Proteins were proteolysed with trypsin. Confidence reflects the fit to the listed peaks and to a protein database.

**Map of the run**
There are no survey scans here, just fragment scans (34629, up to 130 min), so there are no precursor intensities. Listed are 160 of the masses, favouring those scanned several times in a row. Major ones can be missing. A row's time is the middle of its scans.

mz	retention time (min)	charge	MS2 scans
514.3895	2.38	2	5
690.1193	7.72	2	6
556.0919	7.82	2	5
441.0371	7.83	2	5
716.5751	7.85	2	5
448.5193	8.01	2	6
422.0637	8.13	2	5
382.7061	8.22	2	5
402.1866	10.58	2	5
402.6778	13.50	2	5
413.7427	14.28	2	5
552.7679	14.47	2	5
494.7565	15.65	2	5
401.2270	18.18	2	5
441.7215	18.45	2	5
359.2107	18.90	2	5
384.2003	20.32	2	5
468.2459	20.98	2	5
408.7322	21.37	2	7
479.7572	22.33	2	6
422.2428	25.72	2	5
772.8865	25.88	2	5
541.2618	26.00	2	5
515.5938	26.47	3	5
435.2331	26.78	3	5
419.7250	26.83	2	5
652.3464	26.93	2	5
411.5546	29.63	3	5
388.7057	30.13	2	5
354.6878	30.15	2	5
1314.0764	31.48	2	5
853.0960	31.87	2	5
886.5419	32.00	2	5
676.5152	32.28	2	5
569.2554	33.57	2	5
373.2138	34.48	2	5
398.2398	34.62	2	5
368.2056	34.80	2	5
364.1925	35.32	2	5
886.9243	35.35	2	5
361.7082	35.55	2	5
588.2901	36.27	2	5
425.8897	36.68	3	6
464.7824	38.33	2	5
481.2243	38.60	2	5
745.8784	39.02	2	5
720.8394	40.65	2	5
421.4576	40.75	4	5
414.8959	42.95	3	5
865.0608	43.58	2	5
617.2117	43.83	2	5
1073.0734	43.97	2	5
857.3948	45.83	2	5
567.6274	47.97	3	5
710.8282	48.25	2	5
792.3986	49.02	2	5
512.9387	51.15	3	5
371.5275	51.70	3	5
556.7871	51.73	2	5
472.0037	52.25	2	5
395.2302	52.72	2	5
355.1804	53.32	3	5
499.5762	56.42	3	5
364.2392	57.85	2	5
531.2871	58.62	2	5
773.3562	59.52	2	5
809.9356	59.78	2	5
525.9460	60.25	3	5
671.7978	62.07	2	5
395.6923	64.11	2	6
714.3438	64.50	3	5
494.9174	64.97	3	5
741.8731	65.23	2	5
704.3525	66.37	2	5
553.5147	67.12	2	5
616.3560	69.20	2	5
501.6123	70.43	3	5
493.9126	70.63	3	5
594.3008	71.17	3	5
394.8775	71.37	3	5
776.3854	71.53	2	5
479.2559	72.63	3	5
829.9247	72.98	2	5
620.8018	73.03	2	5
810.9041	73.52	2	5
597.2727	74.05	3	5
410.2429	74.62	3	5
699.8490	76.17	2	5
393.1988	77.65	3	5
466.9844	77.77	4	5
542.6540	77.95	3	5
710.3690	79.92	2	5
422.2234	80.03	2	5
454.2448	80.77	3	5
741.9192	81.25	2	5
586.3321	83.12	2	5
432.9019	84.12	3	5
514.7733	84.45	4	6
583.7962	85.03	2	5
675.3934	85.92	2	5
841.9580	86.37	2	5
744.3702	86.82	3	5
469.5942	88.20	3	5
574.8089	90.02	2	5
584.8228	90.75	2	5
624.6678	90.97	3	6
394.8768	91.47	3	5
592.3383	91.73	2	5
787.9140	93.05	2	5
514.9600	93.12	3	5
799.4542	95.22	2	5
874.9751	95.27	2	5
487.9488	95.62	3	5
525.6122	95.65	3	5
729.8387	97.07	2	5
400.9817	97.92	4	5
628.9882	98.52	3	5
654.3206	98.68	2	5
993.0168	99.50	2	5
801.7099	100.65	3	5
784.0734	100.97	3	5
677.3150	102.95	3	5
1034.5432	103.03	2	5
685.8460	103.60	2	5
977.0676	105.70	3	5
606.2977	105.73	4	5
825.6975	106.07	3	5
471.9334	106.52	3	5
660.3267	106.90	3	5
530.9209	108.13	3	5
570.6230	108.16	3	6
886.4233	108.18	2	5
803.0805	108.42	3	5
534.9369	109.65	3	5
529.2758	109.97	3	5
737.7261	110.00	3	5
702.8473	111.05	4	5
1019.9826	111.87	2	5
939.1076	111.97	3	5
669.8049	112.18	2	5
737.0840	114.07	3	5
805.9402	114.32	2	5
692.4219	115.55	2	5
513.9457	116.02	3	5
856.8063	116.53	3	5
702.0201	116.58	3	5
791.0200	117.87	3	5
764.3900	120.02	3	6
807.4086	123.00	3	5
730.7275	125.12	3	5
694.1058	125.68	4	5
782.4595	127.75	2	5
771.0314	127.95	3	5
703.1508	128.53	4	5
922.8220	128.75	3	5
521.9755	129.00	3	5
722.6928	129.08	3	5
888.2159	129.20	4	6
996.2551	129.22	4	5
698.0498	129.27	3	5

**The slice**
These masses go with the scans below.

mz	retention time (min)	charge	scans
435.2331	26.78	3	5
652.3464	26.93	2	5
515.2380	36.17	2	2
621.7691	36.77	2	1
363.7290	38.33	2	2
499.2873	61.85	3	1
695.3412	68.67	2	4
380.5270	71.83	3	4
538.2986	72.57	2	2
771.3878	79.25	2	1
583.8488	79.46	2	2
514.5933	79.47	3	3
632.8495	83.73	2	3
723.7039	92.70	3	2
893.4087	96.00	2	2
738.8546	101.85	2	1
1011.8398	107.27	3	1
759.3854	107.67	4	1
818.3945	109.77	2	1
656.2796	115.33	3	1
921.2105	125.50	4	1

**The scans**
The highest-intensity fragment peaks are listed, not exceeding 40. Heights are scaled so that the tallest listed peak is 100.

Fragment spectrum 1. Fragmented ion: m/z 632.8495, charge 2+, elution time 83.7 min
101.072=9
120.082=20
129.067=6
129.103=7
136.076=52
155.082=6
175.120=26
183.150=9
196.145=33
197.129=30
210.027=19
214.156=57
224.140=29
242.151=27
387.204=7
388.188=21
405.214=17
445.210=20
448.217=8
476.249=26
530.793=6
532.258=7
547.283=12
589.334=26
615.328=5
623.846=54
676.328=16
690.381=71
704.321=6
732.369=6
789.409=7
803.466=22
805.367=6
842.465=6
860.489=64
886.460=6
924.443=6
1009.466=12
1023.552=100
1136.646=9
Top hit: QLYGLTIATER
Reliability: 99%
Labelled peaks:
101.072=9 "a1"
120.082=20 "?"
129.067=6 "?"
129.103=7 "?"
136.076=52 "imm. Y"
155.082=6 "?"
175.120=26 "y1"
183.150=9 "?"
196.145=33 "?"
197.129=30 "?"
210.027=19 "?"
214.156=57 "a2"
224.140=29 "b2-H2O"
242.151=27 "b2"
387.204=7 "b3-H2O"
388.188=21 "b3-NH3"
405.214=17 "b3"
445.210=20 "b4-NH3"
448.217=8 "?"
476.249=26 "y4"
530.793=6 "?"
532.258=7 "?"
547.283=12 "?"
589.334=26 "y5"
615.328=5 "?"
623.846=54 "precursor-H2O²⁺"
676.328=16 "?"
690.381=71 "y6"
704.321=6 "?"
732.369=6 "?"
789.409=7 "?"
803.466=22 "y7"
805.367=6 "?"
842.465=6 "?"
860.489=64 "b8"
886.460=6 "?"
924.443=6 "?"
1009.466=12 "?"
1023.552=100 "y9"
1136.646=9 "y10"
Further peaks fit a co-eluting peptide: TRTETDTFGPIEVASDR, 3+, precursor 632.31. Ions: y4 448.22, y5 547.28, y6 676.33, b6 704.32, y7 789.41, b9 1009.47

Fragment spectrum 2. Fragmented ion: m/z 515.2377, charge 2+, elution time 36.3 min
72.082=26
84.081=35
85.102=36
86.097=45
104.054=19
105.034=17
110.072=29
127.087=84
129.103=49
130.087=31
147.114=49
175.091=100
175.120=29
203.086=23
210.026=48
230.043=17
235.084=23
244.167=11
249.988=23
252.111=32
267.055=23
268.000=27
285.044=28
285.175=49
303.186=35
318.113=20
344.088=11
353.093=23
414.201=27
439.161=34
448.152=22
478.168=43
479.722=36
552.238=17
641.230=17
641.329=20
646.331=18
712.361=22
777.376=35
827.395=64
Top hit: AMDAHDIEK
Reliability: 99%
Labelled peaks:
72.082=26 "?"
84.081=35 "imm. K-NH3"
85.102=36 "?"
86.097=45 "imm. L/I"
104.054=19 "imm. M"
105.034=17 "?"
110.072=29 "imm. H"
127.087=84 "?"
129.103=49 "y1-H2O"
130.087=31 "y1-NH3"
147.114=49 "y1"
175.091=100 "a2"
175.120=29 "?"
203.086=23 "b2"
210.026=48 "?"
230.043=17 "?"
235.084=23 "?"
244.167=11 "?"
249.988=23 "?"
252.111=32 "?"
267.055=23 "?"
268.000=27 "?"
285.044=28 "?"
285.175=49 "?"
303.186=35 "?"
318.113=20 "b3"
344.088=11 "?"
353.093=23 "?"
414.201=27 "y7²⁺"
439.161=34 "internal-DAHD"
448.152=22 "?"
478.168=43 "?"
479.722=36 "y8²⁺"
552.238=17 "?"
641.230=17 "?"
641.329=20 "y5"
646.331=18 "?"
712.361=22 "y6"
777.376=35 "?"
827.395=64 "y7"

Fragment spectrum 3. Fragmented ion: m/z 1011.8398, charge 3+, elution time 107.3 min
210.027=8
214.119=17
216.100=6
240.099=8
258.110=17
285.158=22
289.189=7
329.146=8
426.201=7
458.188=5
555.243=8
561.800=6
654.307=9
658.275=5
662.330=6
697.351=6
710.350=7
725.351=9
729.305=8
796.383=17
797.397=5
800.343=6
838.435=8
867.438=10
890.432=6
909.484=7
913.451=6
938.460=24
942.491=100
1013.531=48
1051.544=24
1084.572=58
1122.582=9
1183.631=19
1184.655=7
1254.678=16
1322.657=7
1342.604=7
Top hit: AAAAPAEQEVIAAEAEQEAVAAPAEQEVAAK
Reliability: 90%
Labelled peaks:
210.027=8 "?"
214.119=17 "b3"
216.100=6 "?"
240.099=8 "internal-EQ-H2O"
258.110=17 "internal-EQ"
285.158=22 "b4"
289.189=7 "y3"
329.146=8 "internal-AEQ"
426.201=7 "internal-PAEQ"
458.188=5 "internal-AEQE"
555.243=8 "internal-PAEQE"
561.800=6 "?"
654.307=9 "internal-PAEQEV"
658.275=5 "?"
662.330=6 "?"
697.351=6 "?"
710.350=7 "b8"
725.351=9 "?"
729.305=8 "?"
796.383=17 "?"
797.397=5 "?"
800.343=6 "?"
838.435=8 "?"
867.438=10 "?"
890.432=6 "?"
909.484=7 "?"
913.451=6 "?"
938.460=24 "b10"
942.491=100 "y9"
1013.531=48 "y10"
1051.544=24 "b11"
1084.572=58 "y11"
1122.582=9 "b12"
1183.631=19 "y12"
1184.655=7 "?"
1254.678=16 "y13"
1322.657=7 "b14"
1342.604=7 "?"

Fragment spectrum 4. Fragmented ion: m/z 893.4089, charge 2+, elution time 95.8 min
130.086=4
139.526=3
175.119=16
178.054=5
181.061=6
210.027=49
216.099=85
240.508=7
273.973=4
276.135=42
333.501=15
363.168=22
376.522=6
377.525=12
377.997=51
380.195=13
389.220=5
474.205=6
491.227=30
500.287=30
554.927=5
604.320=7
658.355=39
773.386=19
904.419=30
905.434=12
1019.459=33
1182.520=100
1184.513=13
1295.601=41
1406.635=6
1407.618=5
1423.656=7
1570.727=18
Top hit: SQFQIYDMDGTPVER
Reliability: 99%
Labelled peaks:
130.086=4 "?"
139.526=3 "?"
175.119=16 "y1"
178.054=5 "?"
181.061=6 "?"
210.027=49 "?"
216.099=85 "b2"
240.508=7 "?"
273.973=4 "?"
276.135=42 "internal-QF"
333.501=15 "?"
363.168=22 "b3"
376.522=6 "?"
377.525=12 "?"
377.997=51 "?"
380.195=13 "?"
389.220=5 "internal-FQI"
474.205=6 "b4-NH3"
491.227=30 "b4"
500.287=30 "y4"
554.927=5 "?"
604.320=7 "b5"
658.355=39 "y6"
773.386=19 "y7"
904.419=30 "y8"
905.434=12 "?"
1019.459=33 "y9"
1182.520=100 "y10"
1184.513=13 "?"
1295.601=41 "y11"
1406.635=6 "y12-NH3"
1407.618=5 "?"
1423.656=7 "y12"
1570.727=18 "y13"

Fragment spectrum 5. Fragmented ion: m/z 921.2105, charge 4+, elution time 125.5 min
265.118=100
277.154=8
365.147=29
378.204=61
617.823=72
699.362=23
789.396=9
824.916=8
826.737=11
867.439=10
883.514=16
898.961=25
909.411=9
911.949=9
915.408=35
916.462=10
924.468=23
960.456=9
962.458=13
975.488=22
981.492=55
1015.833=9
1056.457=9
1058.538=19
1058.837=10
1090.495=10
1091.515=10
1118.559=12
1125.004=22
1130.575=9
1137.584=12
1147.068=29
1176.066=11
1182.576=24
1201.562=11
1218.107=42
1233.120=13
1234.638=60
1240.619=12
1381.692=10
Top hit: TYLLQNADGQILDGHSISAGLDYPGVGPEHSWLR selected as M+2
Reliability: 55%
Labelled peaks:
265.118=100 "b2"
277.154=8 "internal-YL"
365.147=29 "?"
378.204=61 "b3"
617.823=72 "y11²⁺"
699.362=23 "?"
789.396=9 "?"
824.916=8 "?"
826.737=11 "?"
867.439=10 "?"
883.514=16 "?"
898.961=25 "?"
909.411=9 "?"
911.949=9 "b17-NH3²⁺"
915.408=35 "?"
916.462=10 "precursor-NH3⁴⁺"
924.468=23 "y7"
960.456=9 "?"
962.458=13 "?"
975.488=22 "?"
981.492=55 "y8"
1015.833=9 "?"
1056.457=9 "?"
1058.538=19 "?"
1058.837=10 "?"
1090.495=10 "?"
1091.515=10 "?"
1118.559=12 "?"
1125.004=22 "?"
1130.575=9 "?"
1137.584=12 "y10"
1147.068=29 "?"
1176.066=11 "?"
1182.576=24 "?"
1201.562=11 "?"
1218.107=42 "?"
1233.120=13 "?"
1234.638=60 "y11"
1240.619=12 "?"
1381.692=10 "?"

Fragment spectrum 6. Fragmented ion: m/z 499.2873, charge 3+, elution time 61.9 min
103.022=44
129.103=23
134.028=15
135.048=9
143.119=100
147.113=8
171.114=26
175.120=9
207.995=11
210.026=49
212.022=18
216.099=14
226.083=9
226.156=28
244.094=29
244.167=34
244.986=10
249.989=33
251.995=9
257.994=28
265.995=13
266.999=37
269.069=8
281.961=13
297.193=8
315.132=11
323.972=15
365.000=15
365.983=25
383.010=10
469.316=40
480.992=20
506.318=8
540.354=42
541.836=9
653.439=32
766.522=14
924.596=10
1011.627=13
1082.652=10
Top hit: GLNEASGTLIAPKPK
Reliability: 99%
Labelled peaks:
103.022=44 "?"
129.103=23 "y1-H2O"
134.028=15 "?"
135.048=9 "?"
143.119=100 "a2"
147.113=8 "y1"
171.114=26 "b2"
175.120=9 "?"
207.995=11 "?"
210.026=49 "?"
212.022=18 "?"
216.099=14 "internal-ASG"
226.083=9 "internal-NE-H2O"
226.156=28 "y2-H2O"
244.094=29 "internal-NE"
244.167=34 "y2"
244.986=10 "?"
249.989=33 "?"
251.995=9 "?"
257.994=28 "?"
265.995=13 "?"
266.999=37 "?"
269.069=8 "?"
281.961=13 "?"
297.193=8 "internal-APK"
315.132=11 "internal-NEA"
323.972=15 "?"
365.000=15 "?"
365.983=25 "?"
383.010=10 "?"
469.316=40 "y4"
480.992=20 "?"
506.318=8 "y10²⁺"
540.354=42 "y5"
541.836=9 "y11²⁺"
653.439=32 "y6"
766.522=14 "y7"
924.596=10 "y9"
1011.627=13 "y10"
1082.652=10 "?"

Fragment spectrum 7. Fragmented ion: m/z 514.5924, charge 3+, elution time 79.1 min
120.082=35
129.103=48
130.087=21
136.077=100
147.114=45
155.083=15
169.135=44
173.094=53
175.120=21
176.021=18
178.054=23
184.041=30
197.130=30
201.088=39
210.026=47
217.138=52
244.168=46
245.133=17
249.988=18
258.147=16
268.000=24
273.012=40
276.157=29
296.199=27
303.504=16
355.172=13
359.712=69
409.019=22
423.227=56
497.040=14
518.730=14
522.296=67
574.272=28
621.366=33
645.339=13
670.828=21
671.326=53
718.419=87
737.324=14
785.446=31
Top hit: ANKMEYSPVVFEK
Reliability: 99%
Labelled peaks:
120.082=35 "imm. F"
129.103=48 "y1-H2O"
130.087=21 "y1-NH3"
136.077=100 "imm. Y"
147.114=45 "y1"
155.083=15 "?"
169.135=44 "internal-PV-CO"
173.094=53 "?"
175.120=21 "?"
176.021=18 "?"
178.054=23 "?"
184.041=30 "?"
197.130=30 "internal-PV"
201.088=39 "?"
210.026=47 "?"
217.138=52 "?"
244.168=46 "?"
245.133=17 "?"
249.988=18 "?"
258.147=16 "y2-H2O"
268.000=24 "?"
273.012=40 "?"
276.157=29 "y2"
296.199=27 "internal-PVV"
303.504=16 "?"
355.172=13 "?"
359.712=69 "y6²⁺"
409.019=22 "?"
423.227=56 "y3"
497.040=14 "?"
518.730=14 "?"
522.296=67 "y4"
574.272=28 "b5"
621.366=33 "y5"
645.339=13 "?"
670.828=21 "?"
671.326=53 "?"
718.419=87 "y6"
737.324=14 "?"
785.446=31 "?"

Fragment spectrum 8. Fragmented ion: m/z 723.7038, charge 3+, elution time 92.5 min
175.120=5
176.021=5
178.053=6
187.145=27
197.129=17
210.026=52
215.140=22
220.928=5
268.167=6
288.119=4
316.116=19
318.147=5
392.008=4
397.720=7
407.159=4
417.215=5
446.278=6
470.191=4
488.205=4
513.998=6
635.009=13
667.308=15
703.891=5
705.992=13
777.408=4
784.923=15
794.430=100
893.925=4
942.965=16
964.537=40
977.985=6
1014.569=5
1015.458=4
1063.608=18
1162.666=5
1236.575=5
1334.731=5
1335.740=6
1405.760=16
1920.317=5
Top hit: ITADEAYAGDVVGIPNHGTLR
Reliability: 99%
Labelled peaks:
175.120=5 "y1"
176.021=5 "?"
178.053=6 "?"
187.145=27 "a2"
197.129=17 "b2-H2O"
210.026=52 "?"
215.140=22 "b2"
220.928=5 "?"
268.167=6 "b3-H2O"
288.119=4 "internal-TAD"
316.116=19 "internal-ADE"
318.147=5 "?"
392.008=4 "?"
397.720=7 "y7²⁺"
407.159=4 "internal-YAGD"
417.215=5 "?"
446.278=6 "y4"
470.191=4 "?"
488.205=4 "?"
513.998=6 "?"
635.009=13 "?"
667.308=15 "?"
703.891=5 "?"
705.992=13 "?"
777.408=4 "y7-NH3"
784.923=15 "y15²⁺"
794.430=100 "y7"
893.925=4 "?"
942.965=16 "?"
964.537=40 "y9"
977.985=6 "y19²⁺"
1014.569=5 "?"
1015.458=4 "?"
1063.608=18 "y10"
1162.666=5 "y11"
1236.575=5 "?"
1334.731=5 "y13"
1335.740=6 "y13 isotope"
1405.760=16 "y14"
1920.317=5 "?"

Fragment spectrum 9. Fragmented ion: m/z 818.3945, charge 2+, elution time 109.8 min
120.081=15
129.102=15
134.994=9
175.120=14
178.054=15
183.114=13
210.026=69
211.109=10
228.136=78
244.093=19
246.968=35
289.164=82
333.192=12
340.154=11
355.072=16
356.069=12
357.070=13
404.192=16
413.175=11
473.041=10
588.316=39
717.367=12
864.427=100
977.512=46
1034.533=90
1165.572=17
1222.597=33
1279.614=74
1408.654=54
Top hit: INEGGMGLFEAIDNR
Reliability: 99%
Labelled peaks:
120.081=15 "imm. F"
129.102=15 "?"
134.994=9 "?"
175.120=14 "y1"
178.054=15 "?"
183.114=13 "?"
210.026=69 "?"
211.109=10 "b2-NH3"
228.136=78 "b2"
244.093=19 "internal-NE"
246.968=35 "?"
289.164=82 "y2"
333.192=12 "?"
340.154=11 "b3-NH3"
355.072=16 "?"
356.069=12 "?"
357.070=13 "?"
404.192=16 "y3"
413.175=11 "?"
473.041=10 "?"
588.316=39 "y5"
717.367=12 "?"
864.427=100 "y7"
977.512=46 "y8"
1034.533=90 "y9"
1165.572=17 "y10"
1222.597=33 "y11"
1279.614=74 "y12"
1408.654=54 "y13"

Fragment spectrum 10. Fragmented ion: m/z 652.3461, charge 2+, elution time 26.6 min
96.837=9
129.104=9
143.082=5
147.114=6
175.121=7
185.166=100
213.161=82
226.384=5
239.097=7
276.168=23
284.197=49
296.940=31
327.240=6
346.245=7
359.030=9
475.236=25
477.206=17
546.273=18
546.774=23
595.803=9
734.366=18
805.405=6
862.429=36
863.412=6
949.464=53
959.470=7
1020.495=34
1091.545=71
Top hit: IVAASGASDADKAK
Reliability: 99%
Labelled peaks:
96.837=9 "?"
129.104=9 "y1-H2O"
143.082=5 "internal-AA"
147.114=6 "y1"
175.121=7 "?"
185.166=100 "a2"
213.161=82 "b2"
226.384=5 "?"
239.097=7 "?"
276.168=23 "?"
284.197=49 "b3"
296.940=31 "?"
327.240=6 "?"
346.245=7 "y3"
359.030=9 "?"
475.236=25 "y10²⁺"
477.206=17 "?"
546.273=18 "y12²⁺"
546.774=23 "y12²⁺ isotope"
595.803=9 "y13²⁺"
734.366=18 "y7"
805.405=6 "y8"
862.429=36 "y9"
863.412=6 "?"
949.464=53 "y10"
959.470=7 "?"
1020.495=34 "y11"
1091.545=71 "y12"

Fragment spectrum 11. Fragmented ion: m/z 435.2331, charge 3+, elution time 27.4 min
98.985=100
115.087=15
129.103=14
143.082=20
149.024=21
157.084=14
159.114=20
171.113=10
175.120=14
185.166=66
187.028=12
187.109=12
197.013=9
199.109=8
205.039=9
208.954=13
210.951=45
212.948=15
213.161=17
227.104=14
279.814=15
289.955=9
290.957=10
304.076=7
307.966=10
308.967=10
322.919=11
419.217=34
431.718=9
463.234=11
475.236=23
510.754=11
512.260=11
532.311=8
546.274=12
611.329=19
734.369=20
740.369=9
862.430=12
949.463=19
Same neutral mass as scan 10, in a different charge state. The peaks in common include that scan's b2, y7, y9, y10, y10²⁺ and y12²⁺.
Top hit: IVAASGASDADKAK
Reliability: 90%
Labelled peaks:
98.985=100 "?"
115.087=15 "?"
129.103=14 "y1-H2O"
143.082=20 "?"
149.024=21 "?"
157.084=14 "?"
159.114=20 "?"
171.113=10 "?"
175.120=14 "?"
185.166=66 "a2"
187.028=12 "?"
187.109=12 "?"
197.013=9 "?"
199.109=8 "?"
205.039=9 "?"
208.954=13 "?"
210.951=45 "?"
212.948=15 "?"
213.161=17 "b2"
227.104=14 "?"
279.814=15 "?"
289.955=9 "?"
290.957=10 "?"
304.076=7 "?"
307.966=10 "?"
308.967=10 "?"
322.919=11 "?"
419.217=34 "?"
431.718=9 "y9²⁺"
463.234=11 "?"
475.236=23 "y10²⁺"
510.754=11 "y11²⁺"
512.260=11 "?"
532.311=8 "y5"
546.274=12 "y12²⁺"
611.329=19 "?"
734.369=20 "y7"
740.369=9 "?"
862.430=12 "y9"
949.463=19 "y10"

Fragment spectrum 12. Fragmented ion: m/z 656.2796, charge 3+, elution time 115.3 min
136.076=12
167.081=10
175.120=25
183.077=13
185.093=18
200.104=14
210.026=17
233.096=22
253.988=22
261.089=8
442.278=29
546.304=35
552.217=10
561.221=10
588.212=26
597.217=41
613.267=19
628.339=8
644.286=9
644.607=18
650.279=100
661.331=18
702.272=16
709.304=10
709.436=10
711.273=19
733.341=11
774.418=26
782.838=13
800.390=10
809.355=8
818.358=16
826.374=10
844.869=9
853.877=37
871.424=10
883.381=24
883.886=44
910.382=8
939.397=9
Top hit: EMAAFAQFGSDLDAATQR plus a calcium ion in place of two protons (+37.947 Da), site not determined
Reliability: 40%
Labelled peaks:
136.076=12 "?"
167.081=10 "?"
175.120=25 "y1"
183.077=13 "?"
185.093=18 "?"
200.104=14 "internal-AQ"
210.026=17 "?"
233.096=22 "a2"
253.988=22 "?"
261.089=8 "b2"
442.278=29 "?"
546.304=35 "y5"
552.217=10 "?"
561.221=10 "?"
588.212=26 "?"
597.217=41 "?"
613.267=19 "y17³⁺"
628.339=8 "?"
644.286=9 "?"
644.607=18 "?"
650.279=100 "precursor-H2O³⁺"
661.331=18 "y6"
702.272=16 "?"
709.304=10 "y13²⁺"
709.436=10 "?"
711.273=19 "?"
733.341=11 "?"
774.418=26 "y7"
782.838=13 "y14²⁺"
800.390=10 "?"
809.355=8 "y15-H2O²⁺"
818.358=16 "y15²⁺"
826.374=10 "?"
844.869=9 "y16-H2O²⁺"
853.877=37 "y16²⁺"
871.424=10 "?"
883.381=24 "?"
883.886=44 "?"
910.382=8 "y17-H2O²⁺"
939.397=9 "?"

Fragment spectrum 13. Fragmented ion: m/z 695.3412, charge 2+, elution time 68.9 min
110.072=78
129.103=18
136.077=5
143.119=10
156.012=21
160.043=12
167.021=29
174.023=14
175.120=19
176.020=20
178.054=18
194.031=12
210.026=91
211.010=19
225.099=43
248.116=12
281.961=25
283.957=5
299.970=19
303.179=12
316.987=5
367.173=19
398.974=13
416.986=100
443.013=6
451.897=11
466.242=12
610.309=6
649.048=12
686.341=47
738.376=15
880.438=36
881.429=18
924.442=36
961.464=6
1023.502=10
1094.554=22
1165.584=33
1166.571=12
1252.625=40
Top hit: HSAAVADEYLSAR
Reliability: 99%
Labelled peaks:
110.072=78 "imm. H"
129.103=18 "?"
136.077=5 "imm. Y"
143.119=10 "?"
156.012=21 "?"
160.043=12 "?"
167.021=29 "?"
174.023=14 "?"
175.120=19 "y1"
176.020=20 "?"
178.054=18 "?"
194.031=12 "?"
210.026=91 "?"
211.010=19 "?"
225.099=43 "b2"
248.116=12 "?"
281.961=25 "?"
283.957=5 "?"
299.970=19 "?"
303.179=12 "?"
316.987=5 "?"
367.173=19 "b4"
398.974=13 "?"
416.986=100 "?"
443.013=6 "?"
451.897=11 "?"
466.242=12 "b5"
610.309=6 "?"
649.048=12 "?"
686.341=47 "precursor-H2O²⁺"
738.376=15 "y6"
880.438=36 "?"
881.429=18 "?"
924.442=36 "y8"
961.464=6 "?"
1023.502=10 "y9"
1094.554=22 "y10"
1165.584=33 "y11"
1166.571=12 "?"
1252.625=40 "y12"

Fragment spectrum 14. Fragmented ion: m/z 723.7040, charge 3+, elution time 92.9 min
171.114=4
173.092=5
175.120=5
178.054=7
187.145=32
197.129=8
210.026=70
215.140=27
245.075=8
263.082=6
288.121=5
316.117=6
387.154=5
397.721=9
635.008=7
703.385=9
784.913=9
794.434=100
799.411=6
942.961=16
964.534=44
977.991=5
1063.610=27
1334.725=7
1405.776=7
The same precursor as scan 8 and at about the same time. Shared peaks include that scan's y7, y7²⁺, y9, y10, y13, y14, y15²⁺ and y19²⁺.
Top hit: ITADEAYAGDVVGIPNHGTLR
Reliability: 90%
Labelled peaks:
171.114=4 "internal-GI"
173.092=5 "internal-TA"
175.120=5 "y1"
178.054=7 "?"
187.145=32 "a2"
197.129=8 "b2-H2O"
210.026=70 "?"
215.140=27 "b2"
245.075=8 "?"
263.082=6 "?"
288.121=5 "internal-TAD"
316.117=6 "internal-ADE"
387.154=5 "internal-ADEA"
397.721=9 "y7²⁺"
635.008=7 "?"
703.385=9 "y14²⁺"
784.913=9 "y15²⁺"
794.434=100 "y7"
799.411=6 "?"
942.961=16 "?"
964.534=44 "y9"
977.991=5 "y19²⁺"
1063.610=27 "y10"
1334.725=7 "y13"
1405.776=7 "y14"

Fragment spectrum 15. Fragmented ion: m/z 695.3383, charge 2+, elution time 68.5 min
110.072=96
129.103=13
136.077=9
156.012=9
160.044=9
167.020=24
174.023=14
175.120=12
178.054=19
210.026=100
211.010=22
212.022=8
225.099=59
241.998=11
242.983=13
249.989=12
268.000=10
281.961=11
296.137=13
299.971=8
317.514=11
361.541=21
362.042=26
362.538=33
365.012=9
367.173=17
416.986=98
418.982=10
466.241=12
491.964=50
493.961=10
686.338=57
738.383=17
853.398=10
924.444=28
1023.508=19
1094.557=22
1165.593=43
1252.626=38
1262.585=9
Same precursor as scan 13 and at about the same time. The peaks in common include scan 13's b5, y1, y6, y8, y9, y10, y11 and y12.
Top hit: HSAAVADEYLSAR
Reliability: 90%
Labelled peaks:
110.072=96 "imm. H"
129.103=13 "?"
136.077=9 "imm. Y"
156.012=9 "?"
160.044=9 "?"
167.020=24 "?"
174.023=14 "?"
175.120=12 "y1"
178.054=19 "?"
210.026=100 "?"
211.010=22 "?"
212.022=8 "?"
225.099=59 "b2"
241.998=11 "?"
242.983=13 "?"
249.989=12 "?"
268.000=10 "?"
281.961=11 "?"
296.137=13 "b3"
299.971=8 "?"
317.514=11 "?"
361.541=21 "?"
362.042=26 "?"
362.538=33 "?"
365.012=9 "?"
367.173=17 "b4"
416.986=98 "?"
418.982=10 "?"
466.241=12 "b5"
491.964=50 "?"
493.961=10 "?"
686.338=57 "precursor-H2O²⁺"
738.383=17 "y6"
853.398=10 "y7"
924.444=28 "y8"
1023.508=19 "y9"
1094.557=22 "y10"
1165.593=43 "y11"
1252.626=38 "y12"
1262.585=9 "?"

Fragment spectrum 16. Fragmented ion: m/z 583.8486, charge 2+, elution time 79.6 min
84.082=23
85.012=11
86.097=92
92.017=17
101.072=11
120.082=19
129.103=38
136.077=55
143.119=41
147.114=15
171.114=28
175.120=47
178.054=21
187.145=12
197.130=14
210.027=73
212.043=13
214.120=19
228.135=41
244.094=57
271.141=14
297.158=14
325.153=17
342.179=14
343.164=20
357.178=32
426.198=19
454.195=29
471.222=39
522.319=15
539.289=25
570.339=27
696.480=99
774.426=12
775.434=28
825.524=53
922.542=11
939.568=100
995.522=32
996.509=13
Top hit: AGVNEIPVIVR
Reliability: 90%
Labelled peaks:
84.082=23 "?"
85.012=11 "?"
86.097=92 "imm. L/I"
92.017=17 "?"
101.072=11 "a2"
120.082=19 "?"
129.103=38 "?"
136.077=55 "?"
143.119=41 "?"
147.114=15 "?"
171.114=28 "?"
175.120=47 "y1"
178.054=21 "?"
187.145=12 "?"
197.130=14 "internal-PV"
210.027=73 "?"
212.043=13 "?"
214.120=19 "internal-VN"
228.135=41 "b3"
244.094=57 "internal-NE"
271.141=14 "internal-GVN"
297.158=14 "?"
325.153=17 "b4-NH3"
342.179=14 "b4"
343.164=20 "internal-VNE"
357.178=32 "internal-NEI"
426.198=19 "?"
454.195=29 "b5-NH3"
471.222=39 "b5"
522.319=15 "?"
539.289=25 "?"
570.339=27 "?"
696.480=99 "y6"
774.426=12 "?"
775.434=28 "?"
825.524=53 "y7"
922.542=11 "y8-NH3"
939.568=100 "y8"
995.522=32 "?"
996.509=13 "?"

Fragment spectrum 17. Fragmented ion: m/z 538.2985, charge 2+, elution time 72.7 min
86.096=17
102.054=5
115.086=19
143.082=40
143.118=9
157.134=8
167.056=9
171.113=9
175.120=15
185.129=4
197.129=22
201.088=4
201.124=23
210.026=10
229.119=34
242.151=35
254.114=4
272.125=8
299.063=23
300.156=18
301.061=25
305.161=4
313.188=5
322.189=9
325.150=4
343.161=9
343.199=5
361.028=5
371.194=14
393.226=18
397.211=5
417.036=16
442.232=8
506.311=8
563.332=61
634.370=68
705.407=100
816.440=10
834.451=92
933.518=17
Top hit: AAVEAAGLAFR
Reliability: 99%
Labelled peaks:
86.096=17 "imm. L/I"
102.054=5 "imm. E"
115.086=19 "a2"
143.082=40 "b2"
143.118=9 "internal-AV-CO"
157.134=8 "internal-LA-CO"
167.056=9 "?"
171.113=9 "internal-AV"
175.120=15 "y1"
185.129=4 "internal-LA"
197.129=22 "?"
201.088=4 "internal-EA"
201.124=23 "internal-VE-CO"
210.026=10 "?"
229.119=34 "internal-VE"
242.151=35 "b3"
254.114=4 "internal-EAA-H2O"
272.125=8 "internal-EAA"
299.063=23 "?"
300.156=18 "internal-AVE"
301.061=25 "?"
305.161=4 "y2-NH3"
313.188=5 "internal-AAGL"
322.189=9 "y2"
325.150=4 "?"
343.161=9 "?"
343.199=5 "a4"
361.028=5 "?"
371.194=14 "b4"
393.226=18 "y3"
397.211=5 "?"
417.036=16 "?"
442.232=8 "b5"
506.311=8 "y4"
563.332=61 "y5"
634.370=68 "y6"
705.407=100 "y7"
816.440=10 "y8-H2O"
834.451=92 "y8"
933.518=17 "y9"

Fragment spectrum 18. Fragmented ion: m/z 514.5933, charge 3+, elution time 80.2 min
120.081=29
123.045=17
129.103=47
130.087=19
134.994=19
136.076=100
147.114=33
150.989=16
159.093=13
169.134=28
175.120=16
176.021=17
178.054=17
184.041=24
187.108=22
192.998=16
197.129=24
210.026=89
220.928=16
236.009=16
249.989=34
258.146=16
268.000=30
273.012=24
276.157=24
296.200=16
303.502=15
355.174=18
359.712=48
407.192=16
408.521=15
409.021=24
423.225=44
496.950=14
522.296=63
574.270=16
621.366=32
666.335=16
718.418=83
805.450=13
The same precursor as scan 7. Recurring here: that scan's b5, y1, y2, y3, y4, y5, y6 and y6²⁺.
Top hit: ANKMEYSPVVFEK
Reliability: 99%
Labelled peaks:
120.081=29 "imm. F"
123.045=17 "?"
129.103=47 "y1-H2O"
130.087=19 "y1-NH3"
134.994=19 "?"
136.076=100 "imm. Y"
147.114=33 "y1"
150.989=16 "?"
159.093=13 "?"
169.134=28 "internal-PV-CO"
175.120=16 "?"
176.021=17 "?"
178.054=17 "?"
184.041=24 "?"
187.108=22 "?"
192.998=16 "?"
197.129=24 "internal-PV"
210.026=89 "?"
220.928=16 "?"
236.009=16 "?"
249.989=34 "?"
258.146=16 "y2-H2O"
268.000=30 "?"
273.012=24 "?"
276.157=24 "y2"
296.200=16 "internal-PVV"
303.502=15 "?"
355.174=18 "?"
359.712=48 "y6²⁺"
407.192=16 "?"
408.521=15 "?"
409.021=24 "?"
423.225=44 "y3"
496.950=14 "?"
522.296=63 "y4"
574.270=16 "b5"
621.366=32 "y5"
666.335=16 "?"
718.418=83 "y6"
805.450=13 "y7"

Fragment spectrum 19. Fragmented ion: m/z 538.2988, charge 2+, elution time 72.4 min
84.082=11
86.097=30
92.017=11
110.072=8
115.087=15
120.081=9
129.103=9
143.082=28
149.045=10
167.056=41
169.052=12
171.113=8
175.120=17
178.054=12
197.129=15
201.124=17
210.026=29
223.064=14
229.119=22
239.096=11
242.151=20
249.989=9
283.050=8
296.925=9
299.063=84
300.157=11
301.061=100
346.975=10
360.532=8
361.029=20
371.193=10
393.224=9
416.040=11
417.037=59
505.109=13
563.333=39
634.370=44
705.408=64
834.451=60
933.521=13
Same precursor as scan 17 and at about the same time. The peaks in common include scan 17's b4, y1, y3, y5, y6, y7, y8 and y9.
Top hit: AAVEAAGLAFR
Reliability: 99%
Labelled peaks:
84.082=11 "?"
86.097=30 "imm. L/I"
92.017=11 "?"
110.072=8 "?"
115.087=15 "a2"
120.081=9 "imm. F"
129.103=9 "?"
143.082=28 "b2"
149.045=10 "?"
167.056=41 "?"
169.052=12 "?"
171.113=8 "?"
175.120=17 "y1"
178.054=12 "?"
197.129=15 "?"
201.124=17 "?"
210.026=29 "?"
223.064=14 "?"
229.119=22 "?"
239.096=11 "?"
242.151=20 "b3"
249.989=9 "?"
283.050=8 "?"
296.925=9 "?"
299.063=84 "?"
300.157=11 "internal-AVE"
301.061=100 "?"
346.975=10 "?"
360.532=8 "?"
361.029=20 "?"
371.193=10 "b4"
393.224=9 "y3"
416.040=11 "?"
417.037=59 "?"
505.109=13 "?"
563.333=39 "y5"
634.370=44 "y6"
705.408=64 "y7"
834.451=60 "y8"
933.521=13 "y9"

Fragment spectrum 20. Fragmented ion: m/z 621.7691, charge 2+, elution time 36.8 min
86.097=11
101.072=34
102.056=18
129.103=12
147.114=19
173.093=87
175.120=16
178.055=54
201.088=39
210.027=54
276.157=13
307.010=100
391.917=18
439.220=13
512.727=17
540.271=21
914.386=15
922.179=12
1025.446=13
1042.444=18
Top hit: AEQDC[+57.0215]VTYEK
Reliability: 99%
Labelled peaks:
86.097=11 "?"
101.072=34 "imm. Q"
102.056=18 "imm. E"
129.103=12 "y1-H2O"
147.114=19 "y1"
173.093=87 "a2"
175.120=16 "?"
178.055=54 "?"
201.088=39 "b2"
210.027=54 "?"
276.157=13 "y2"
307.010=100 "?"
391.917=18 "?"
439.220=13 "y3"
512.727=17 "y8-H2O²⁺"
540.271=21 "y4"
914.386=15 "y7"
922.179=12 "?"
1025.446=13 "?"
1042.444=18 "y8"

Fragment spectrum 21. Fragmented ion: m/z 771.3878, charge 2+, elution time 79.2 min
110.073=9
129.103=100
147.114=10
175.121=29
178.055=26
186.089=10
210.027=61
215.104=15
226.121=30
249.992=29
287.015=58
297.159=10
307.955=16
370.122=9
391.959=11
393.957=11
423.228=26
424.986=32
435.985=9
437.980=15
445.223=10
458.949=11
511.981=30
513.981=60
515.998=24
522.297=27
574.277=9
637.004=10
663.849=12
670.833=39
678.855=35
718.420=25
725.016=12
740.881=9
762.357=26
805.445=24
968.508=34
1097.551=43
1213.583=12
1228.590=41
The same neutral mass as scan 18, at another charge. Shared peaks include that scan's b5, y1, y3, y4, y6 and y7.
Top hit: ANKMEYSPVVFEK
Reliability: 99%
Labelled peaks:
110.073=9 "?"
129.103=100 "y1-H2O"
147.114=10 "y1"
175.121=29 "?"
178.055=26 "?"
186.089=10 "b2"
210.027=61 "?"
215.104=15 "?"
226.121=30 "?"
249.992=29 "?"
287.015=58 "?"
297.159=10 "b3-NH3"
307.955=16 "?"
370.122=9 "?"
391.959=11 "?"
393.957=11 "?"
423.228=26 "y3"
424.986=32 "?"
435.985=9 "?"
437.980=15 "?"
445.223=10 "b4"
458.949=11 "?"
511.981=30 "?"
513.981=60 "?"
515.998=24 "?"
522.297=27 "y4"
574.277=9 "b5"
637.004=10 "?"
663.849=12 "?"
670.833=39 "?"
678.855=35 "y11²⁺"
718.420=25 "y6"
725.016=12 "?"
740.881=9 "?"
762.357=26 "?"
805.445=24 "y7"
968.508=34 "y8"
1097.551=43 "y9"
1213.583=12 "?"
1228.590=41 "y10"

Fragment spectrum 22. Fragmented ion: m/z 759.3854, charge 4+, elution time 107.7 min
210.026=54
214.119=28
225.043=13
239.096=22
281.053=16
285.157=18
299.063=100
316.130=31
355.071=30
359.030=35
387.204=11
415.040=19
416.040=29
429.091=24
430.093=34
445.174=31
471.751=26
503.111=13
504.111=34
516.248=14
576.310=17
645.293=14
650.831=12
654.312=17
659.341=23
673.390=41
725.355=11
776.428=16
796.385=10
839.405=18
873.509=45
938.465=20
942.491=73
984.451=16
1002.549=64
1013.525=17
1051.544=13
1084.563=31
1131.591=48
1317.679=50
Top hit: AAAAPAEQEVIAAEAEQEAVAAPAEQEVAAK selected as M+1
Reliability: 90%
Labelled peaks:
210.026=54 "?"
214.119=28 "b3"
225.043=13 "?"
239.096=22 "?"
281.053=16 "?"
285.157=18 "b4"
299.063=100 "?"
316.130=31 "?"
355.071=30 "?"
359.030=35 "?"
387.204=11 "?"
415.040=19 "?"
416.040=29 "?"
429.091=24 "?"
430.093=34 "?"
445.174=31 "?"
471.751=26 "y9²⁺"
503.111=13 "?"
504.111=34 "?"
516.248=14 "?"
576.310=17 "?"
645.293=14 "?"
650.831=12 "?"
654.312=17 "internal-PAEQEV"
659.341=23 "?"
673.390=41 "?"
725.355=11 "?"
776.428=16 "?"
796.385=10 "?"
839.405=18 "b9"
873.509=45 "?"
938.465=20 "b10"
942.491=73 "y9"
984.451=16 "?"
1002.549=64 "?"
1013.525=17 "y10"
1051.544=13 "b11"
1084.563=31 "y11"
1131.591=48 "?"
1317.679=50 "?"

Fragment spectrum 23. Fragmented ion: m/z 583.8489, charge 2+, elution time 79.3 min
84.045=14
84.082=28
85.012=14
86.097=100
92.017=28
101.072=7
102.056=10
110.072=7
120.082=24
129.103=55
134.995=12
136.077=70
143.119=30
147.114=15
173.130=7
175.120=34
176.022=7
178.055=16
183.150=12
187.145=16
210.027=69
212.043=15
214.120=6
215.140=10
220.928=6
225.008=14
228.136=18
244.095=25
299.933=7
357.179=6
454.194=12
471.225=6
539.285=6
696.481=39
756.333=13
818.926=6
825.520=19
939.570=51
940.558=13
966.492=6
The same precursor as scan 16 and at about the same time. Shared peaks include scan 16's b3, b5, y1, y6, y7 and y8.
Top hit: AGVNEIPVIVR
Reliability: 90%
Labelled peaks:
84.045=14 "imm. E-H2O"
84.082=28 "?"
85.012=14 "?"
86.097=100 "imm. L/I"
92.017=28 "?"
101.072=7 "a2"
102.056=10 "imm. E"
110.072=7 "?"
120.082=24 "?"
129.103=55 "?"
134.995=12 "?"
136.077=70 "?"
143.119=30 "?"
147.114=15 "?"
173.130=7 "?"
175.120=34 "y1"
176.022=7 "?"
178.055=16 "?"
183.150=12 "?"
187.145=16 "?"
210.027=69 "?"
212.043=15 "?"
214.120=6 "?"
215.140=10 "?"
220.928=6 "?"
225.008=14 "?"
228.136=18 "b3"
244.095=25 "?"
299.933=7 "?"
357.179=6 "internal-NEI"
454.194=12 "b5-NH3"
471.225=6 "b5"
539.285=6 "?"
696.481=39 "y6"
756.333=13 "?"
818.926=6 "?"
825.520=19 "y7"
939.570=51 "y8"
940.558=13 "?"
966.492=6 "?"

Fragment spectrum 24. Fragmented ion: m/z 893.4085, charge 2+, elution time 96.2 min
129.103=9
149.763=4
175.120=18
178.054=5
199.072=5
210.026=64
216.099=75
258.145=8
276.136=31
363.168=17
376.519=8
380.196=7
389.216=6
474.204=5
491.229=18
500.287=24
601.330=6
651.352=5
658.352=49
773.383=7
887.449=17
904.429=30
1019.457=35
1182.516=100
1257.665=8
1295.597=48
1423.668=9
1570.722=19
Same precursor as scan 4 and at about the same time. Recurring here: that scan's y6, y7, y8, y9, y10, y11, y12 and y13.
Top hit: SQFQIYDMDGTPVER
Reliability: 99%
Labelled peaks:
129.103=9 "?"
149.763=4 "?"
175.120=18 "y1"
178.054=5 "?"
199.072=5 "b2-NH3"
210.026=64 "?"
216.099=75 "b2"
258.145=8 "?"
276.136=31 "internal-QF"
363.168=17 "b3"
376.519=8 "?"
380.196=7 "?"
389.216=6 "?"
474.204=5 "b4-NH3"
491.229=18 "b4"
500.287=24 "y4"
601.330=6 "y5"
651.352=5 "?"
658.352=49 "y6"
773.383=7 "y7"
887.449=17 "?"
904.429=30 "y8"
1019.457=35 "y9"
1182.516=100 "y10"
1257.665=8 "?"
1295.597=48 "y11"
1423.668=9 "y12"
1570.722=19 "y13"

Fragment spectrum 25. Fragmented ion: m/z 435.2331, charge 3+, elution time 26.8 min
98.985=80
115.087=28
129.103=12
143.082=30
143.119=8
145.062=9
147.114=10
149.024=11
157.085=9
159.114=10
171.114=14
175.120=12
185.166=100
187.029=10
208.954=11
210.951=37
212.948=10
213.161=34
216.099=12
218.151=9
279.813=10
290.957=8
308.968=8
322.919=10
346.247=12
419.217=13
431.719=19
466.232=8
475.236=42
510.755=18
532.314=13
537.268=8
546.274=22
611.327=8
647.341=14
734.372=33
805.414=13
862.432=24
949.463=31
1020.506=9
The same precursor as scan 11. The peaks in common include that scan's y5, y7, y9, y9²⁺, y10, y10²⁺, y11²⁺ and y12²⁺.
Top hit: IVAASGASDADKAK
Reliability: 99%
Labelled peaks:
98.985=80 "?"
115.087=28 "internal-AA-CO"
129.103=12 "y1-H2O"
143.082=30 "internal-AA"
143.119=8 "internal-VA-CO"
145.062=9 "internal-SG"
147.114=10 "y1"
149.024=11 "?"
157.085=9 "?"
159.114=10 "?"
171.114=14 "internal-VA"
175.120=12 "?"
185.166=100 "a2"
187.029=10 "?"
208.954=11 "?"
210.951=37 "?"
212.948=10 "?"
213.161=34 "b2"
216.099=12 "internal-ASG"
218.151=9 "y2"
279.813=10 "?"
290.957=8 "?"
308.968=8 "?"
322.919=10 "?"
346.247=12 "y3"
419.217=13 "?"
431.719=19 "y9²⁺"
466.232=8 "y10-H2O²⁺"
475.236=42 "y10²⁺"
510.755=18 "y11²⁺"
532.314=13 "y5"
537.268=8 "y12-H2O²⁺"
546.274=22 "y12²⁺"
611.327=8 "?"
647.341=14 "y6"
734.372=33 "y7"
805.414=13 "y8"
862.432=24 "y9"
949.463=31 "y10"
1020.506=9 "y11"

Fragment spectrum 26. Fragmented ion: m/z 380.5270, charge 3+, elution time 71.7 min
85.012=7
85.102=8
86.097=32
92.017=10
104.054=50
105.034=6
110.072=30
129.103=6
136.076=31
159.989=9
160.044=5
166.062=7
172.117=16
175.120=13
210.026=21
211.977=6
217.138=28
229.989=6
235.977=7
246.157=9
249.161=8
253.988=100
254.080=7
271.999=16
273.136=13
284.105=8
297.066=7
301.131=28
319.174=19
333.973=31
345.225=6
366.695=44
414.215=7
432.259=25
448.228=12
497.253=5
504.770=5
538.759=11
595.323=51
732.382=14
Top hit: MIYHYLGSR
Reliability: 99%
Labelled peaks:
85.012=7 "?"
85.102=8 "?"
86.097=32 "imm. L/I"
92.017=10 "?"
104.054=50 "imm. M"
105.034=6 "?"
110.072=30 "imm. H"
129.103=6 "?"
136.076=31 "imm. Y"
159.989=9 "?"
160.044=5 "?"
166.062=7 "?"
172.117=16 "?"
175.120=13 "y1"
210.026=21 "?"
211.977=6 "?"
217.138=28 "a2"
229.989=6 "?"
235.977=7 "?"
246.157=9 "?"
249.161=8 "?"
253.988=100 "?"
254.080=7 "?"
271.999=16 "?"
273.136=13 "internal-YH-CO"
284.105=8 "?"
297.066=7 "?"
301.131=28 "internal-YH"
319.174=19 "y3"
333.973=31 "?"
345.225=6 "?"
366.695=44 "y6²⁺"
414.215=7 "internal-IYH"
432.259=25 "y4"
448.228=12 "y7²⁺"
497.253=5 "?"
504.770=5 "y8²⁺"
538.759=11 "?"
595.323=51 "y5"
732.382=14 "y6"

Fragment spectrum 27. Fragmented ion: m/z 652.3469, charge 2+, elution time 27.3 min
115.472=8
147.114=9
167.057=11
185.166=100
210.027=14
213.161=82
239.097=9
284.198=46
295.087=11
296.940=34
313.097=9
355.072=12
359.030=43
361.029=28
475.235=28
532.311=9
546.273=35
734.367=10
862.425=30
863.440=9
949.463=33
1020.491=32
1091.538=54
The same precursor as scan 10. Recurring here: scan 10's y1, y7, y9, y10, y10²⁺, y11, y12 and y12²⁺.
Top hit: IVAASGASDADKAK
Reliability: 99%
Labelled peaks:
115.472=8 "?"
147.114=9 "y1"
167.057=11 "?"
185.166=100 "a2"
210.027=14 "?"
213.161=82 "b2"
239.097=9 "?"
284.198=46 "b3"
295.087=11 "?"
296.940=34 "?"
313.097=9 "?"
355.072=12 "?"
359.030=43 "?"
361.029=28 "?"
475.235=28 "y10²⁺"
532.311=9 "y5"
546.273=35 "y12²⁺"
734.367=10 "y7"
862.425=30 "y9"
863.440=9 "?"
949.463=33 "y10"
1020.491=32 "y11"
1091.538=54 "y12"

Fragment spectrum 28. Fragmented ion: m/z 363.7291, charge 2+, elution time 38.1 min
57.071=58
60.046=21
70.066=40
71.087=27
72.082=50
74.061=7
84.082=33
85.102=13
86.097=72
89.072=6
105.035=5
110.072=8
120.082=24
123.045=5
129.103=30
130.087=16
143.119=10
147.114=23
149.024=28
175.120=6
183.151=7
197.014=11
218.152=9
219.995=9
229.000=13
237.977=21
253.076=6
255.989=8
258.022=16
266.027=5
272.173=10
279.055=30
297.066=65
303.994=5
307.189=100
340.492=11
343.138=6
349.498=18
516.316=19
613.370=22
Top hit: LPGAAGIK
Reliability: 50%
Other contenders: LPGALQK - 35%
Another sequence also explains some of the peaks.
Labelled peaks (first sequence):
57.071=58 "?"
60.046=21 "?"
70.066=40 "imm. P"
71.087=27 "?"
72.082=50 "?"
74.061=7 "?"
84.082=33 "imm. K-NH3"
85.102=13 "?"
86.097=72 "imm. L/I"
89.072=6 "?"
105.035=5 "?"
110.072=8 "?"
120.082=24 "?"
123.045=5 "?"
129.103=30 "y1-H2O"
130.087=16 "y1-NH3"
143.119=10 "?"
147.114=23 "y1"
149.024=28 "?"
175.120=6 "?"
183.151=7 "a2"
197.014=11 "?"
218.152=9 "?"
219.995=9 "?"
229.000=13 "?"
237.977=21 "?"
253.076=6 "?"
255.989=8 "?"
258.022=16 "?"
266.027=5 "?"
272.173=10 "?"
279.055=30 "?"
297.066=65 "?"
303.994=5 "?"
307.189=100 "y7²⁺"
340.492=11 "?"
343.138=6 "?"
349.498=18 "?"
516.316=19 "y6"
613.370=22 "y7"

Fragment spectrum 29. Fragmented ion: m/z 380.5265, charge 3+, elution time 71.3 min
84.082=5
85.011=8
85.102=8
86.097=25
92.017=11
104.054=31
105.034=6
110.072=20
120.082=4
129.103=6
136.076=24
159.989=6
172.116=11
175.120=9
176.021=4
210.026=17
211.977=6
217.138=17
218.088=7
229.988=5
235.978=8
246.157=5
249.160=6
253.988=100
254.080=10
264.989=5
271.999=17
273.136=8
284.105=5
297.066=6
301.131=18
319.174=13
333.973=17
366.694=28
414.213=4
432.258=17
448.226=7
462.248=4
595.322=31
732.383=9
The same precursor as scan 26 and at about the same time. Recurring here: that scan's y1, y3, y4, y5, y6, y6²⁺ and y7²⁺.
Top hit: MIYHYLGSR
Reliability: 99%
Labelled peaks:
84.082=5 "?"
85.011=8 "?"
85.102=8 "?"
86.097=25 "imm. L/I"
92.017=11 "?"
104.054=31 "imm. M"
105.034=6 "?"
110.072=20 "imm. H"
120.082=4 "?"
129.103=6 "?"
136.076=24 "imm. Y"
159.989=6 "?"
172.116=11 "?"
175.120=9 "y1"
176.021=4 "?"
210.026=17 "?"
211.977=6 "?"
217.138=17 "a2"
218.088=7 "?"
229.988=5 "?"
235.978=8 "?"
246.157=5 "?"
249.160=6 "?"
253.988=100 "?"
254.080=10 "?"
264.989=5 "?"
271.999=17 "?"
273.136=8 "internal-YH-CO"
284.105=5 "?"
297.066=6 "?"
301.131=18 "internal-YH"
319.174=13 "y3"
333.973=17 "?"
366.694=28 "y6²⁺"
414.213=4 "internal-IYH"
432.258=17 "y4"
448.226=7 "y7²⁺"
462.248=4 "?"
595.322=31 "y5"
732.383=9 "y6"

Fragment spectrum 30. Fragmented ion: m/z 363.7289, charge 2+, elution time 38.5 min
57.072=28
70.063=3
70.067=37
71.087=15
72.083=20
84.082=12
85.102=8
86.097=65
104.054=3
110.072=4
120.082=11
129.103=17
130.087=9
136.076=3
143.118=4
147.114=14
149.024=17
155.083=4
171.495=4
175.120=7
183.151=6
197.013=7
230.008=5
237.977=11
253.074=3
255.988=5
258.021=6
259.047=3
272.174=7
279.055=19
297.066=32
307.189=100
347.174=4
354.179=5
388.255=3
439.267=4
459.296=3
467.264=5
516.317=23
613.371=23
Top hit: LPGAAGIK
Reliability: 70%
Other contenders: LPGALQK - 25%
Another sequence also explains some of the peaks.
Labelled peaks (first sequence):
57.072=28 "?"
70.063=3 "?"
70.067=37 "imm. P"
71.087=15 "?"
72.083=20 "?"
84.082=12 "imm. K-NH3"
85.102=8 "?"
86.097=65 "imm. L/I"
104.054=3 "?"
110.072=4 "?"
120.082=11 "?"
129.103=17 "y1-H2O"
130.087=9 "y1-NH3"
136.076=3 "?"
143.118=4 "?"
147.114=14 "y1"
149.024=17 "?"
155.083=4 "internal-PG"
171.495=4 "?"
175.120=7 "?"
183.151=6 "a2"
197.013=7 "?"
230.008=5 "?"
237.977=11 "?"
253.074=3 "?"
255.988=5 "?"
258.021=6 "?"
259.047=3 "?"
272.174=7 "?"
279.055=19 "?"
297.066=32 "?"
307.189=100 "y7²⁺"
347.174=4 "?"
354.179=5 "internal-PGAAG"
388.255=3 "y4"
439.267=4 "a6"
459.296=3 "y5"
467.264=5 "b6"
516.317=23 "y6"
613.371=23 "y7"

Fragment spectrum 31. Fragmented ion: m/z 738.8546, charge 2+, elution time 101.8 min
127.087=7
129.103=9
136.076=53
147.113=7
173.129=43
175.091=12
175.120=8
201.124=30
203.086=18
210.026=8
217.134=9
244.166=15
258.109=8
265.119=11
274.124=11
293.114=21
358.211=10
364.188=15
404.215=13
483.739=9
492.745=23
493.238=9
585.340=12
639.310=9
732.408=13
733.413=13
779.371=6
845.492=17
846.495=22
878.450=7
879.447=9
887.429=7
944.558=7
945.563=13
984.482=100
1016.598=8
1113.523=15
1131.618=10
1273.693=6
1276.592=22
Top hit: SIYEPFTTFSER
Reliability: 99%
Labelled peaks:
127.087=7 "?"
129.103=9 "?"
136.076=53 "imm. Y"
147.113=7 "?"
173.129=43 "a2"
175.091=12 "?"
175.120=8 "y1"
201.124=30 "b2"
203.086=18 "?"
210.026=8 "?"
217.134=9 "?"
244.166=15 "?"
258.109=8 "?"
265.119=11 "internal-YE-CO"
274.124=11 "?"
293.114=21 "internal-YE"
358.211=10 "?"
364.188=15 "b3"
404.215=13 "?"
483.739=9 "y8-H2O²⁺"
492.745=23 "y8²⁺"
493.238=9 "?"
585.340=12 "?"
639.310=9 "y5"
732.408=13 "?"
733.413=13 "?"
779.371=6 "?"
845.492=17 "?"
846.495=22 "?"
878.450=7 "?"
879.447=9 "?"
887.429=7 "y7"
944.558=7 "?"
945.563=13 "?"
984.482=100 "y8"
1016.598=8 "?"
1113.523=15 "y9"
1131.618=10 "?"
1273.693=6 "?"
1276.592=22 "y10"
Further peaks fit a co-eluting peptide: AMAADAVLFGAVGGPK, 2+, precursor 737.89. Ions: y1 147.11, b2 203.09, y2 244.17, b3 274.12, y4 358.21, y7 585.34, y8 732.41, y9 845.49, y10 944.56

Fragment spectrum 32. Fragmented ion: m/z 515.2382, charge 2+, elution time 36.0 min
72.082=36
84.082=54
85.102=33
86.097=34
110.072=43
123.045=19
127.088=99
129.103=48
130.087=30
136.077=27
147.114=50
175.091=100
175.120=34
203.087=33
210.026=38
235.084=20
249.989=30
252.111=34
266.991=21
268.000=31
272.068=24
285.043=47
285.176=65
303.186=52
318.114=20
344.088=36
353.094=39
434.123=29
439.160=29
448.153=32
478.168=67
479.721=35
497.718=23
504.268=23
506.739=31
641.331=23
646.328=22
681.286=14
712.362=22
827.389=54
Same precursor as scan 2 and at about the same time. Recurring here: that scan's b2, b3, y1, y5, y6, y7 and y8²⁺.
Top hit: AMDAHDIEK
Reliability: 99%
Labelled peaks:
72.082=36 "?"
84.082=54 "imm. K-NH3"
85.102=33 "?"
86.097=34 "imm. L/I"
110.072=43 "imm. H"
123.045=19 "?"
127.088=99 "?"
129.103=48 "y1-H2O"
130.087=30 "y1-NH3"
136.077=27 "?"
147.114=50 "y1"
175.091=100 "a2"
175.120=34 "?"
203.087=33 "b2"
210.026=38 "?"
235.084=20 "?"
249.989=30 "?"
252.111=34 "?"
266.991=21 "?"
268.000=31 "?"
272.068=24 "?"
285.043=47 "?"
285.176=65 "?"
303.186=52 "?"
318.114=20 "b3"
344.088=36 "?"
353.094=39 "?"
434.123=29 "?"
439.160=29 "internal-DAHD"
448.153=32 "?"
478.168=67 "?"
479.721=35 "y8²⁺"
497.718=23 "?"
504.268=23 "y4"
506.739=31 "?"
641.331=23 "y5"
646.328=22 "?"
681.286=14 "?"
712.362=22 "y6"
827.389=54 "y7"

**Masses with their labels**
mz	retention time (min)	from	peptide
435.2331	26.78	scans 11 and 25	IVAASGASDADKAK
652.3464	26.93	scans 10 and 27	IVAASGASDADKAK
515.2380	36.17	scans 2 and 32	AMDAHDIEK
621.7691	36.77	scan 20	AEQDC[+57.0215]VTYEK
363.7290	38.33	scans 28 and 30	LPGAAGIK (uncertain)
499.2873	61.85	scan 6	GLNEASGTLIAPKPK
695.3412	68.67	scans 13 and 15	HSAAVADEYLSAR
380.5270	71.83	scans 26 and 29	MIYHYLGSR
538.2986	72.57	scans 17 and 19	AAVEAAGLAFR
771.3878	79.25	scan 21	ANKMEYSPVVFEK
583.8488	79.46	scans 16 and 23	AGVNEIPVIVR
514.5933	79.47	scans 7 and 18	ANKMEYSPVVFEK
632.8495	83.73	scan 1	QLYGLTIATER
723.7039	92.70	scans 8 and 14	ITADEAYAGDVVGIPNHGTLR
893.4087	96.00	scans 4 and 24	SQFQIYDMDGTPVER
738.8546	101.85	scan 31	SIYEPFTTFSER
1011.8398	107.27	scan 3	AAAAPAEQEVIAAEAEQEAVAAPAEQEVAAK
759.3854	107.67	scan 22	AAAAPAEQEVIAAEAEQEAVAAPAEQEVAAK selected as M+1
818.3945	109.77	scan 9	INEGGMGLFEAIDNR
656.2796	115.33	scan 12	EMAAFAQFGSDLDAATQR plus a calcium ion in place of two protons (+37.947 Da), site not determined (only a guess)
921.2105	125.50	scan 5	TYLLQNADGQILDGHSISAGLDYPGVGPEHSWLR selected as M+2 (uncertain)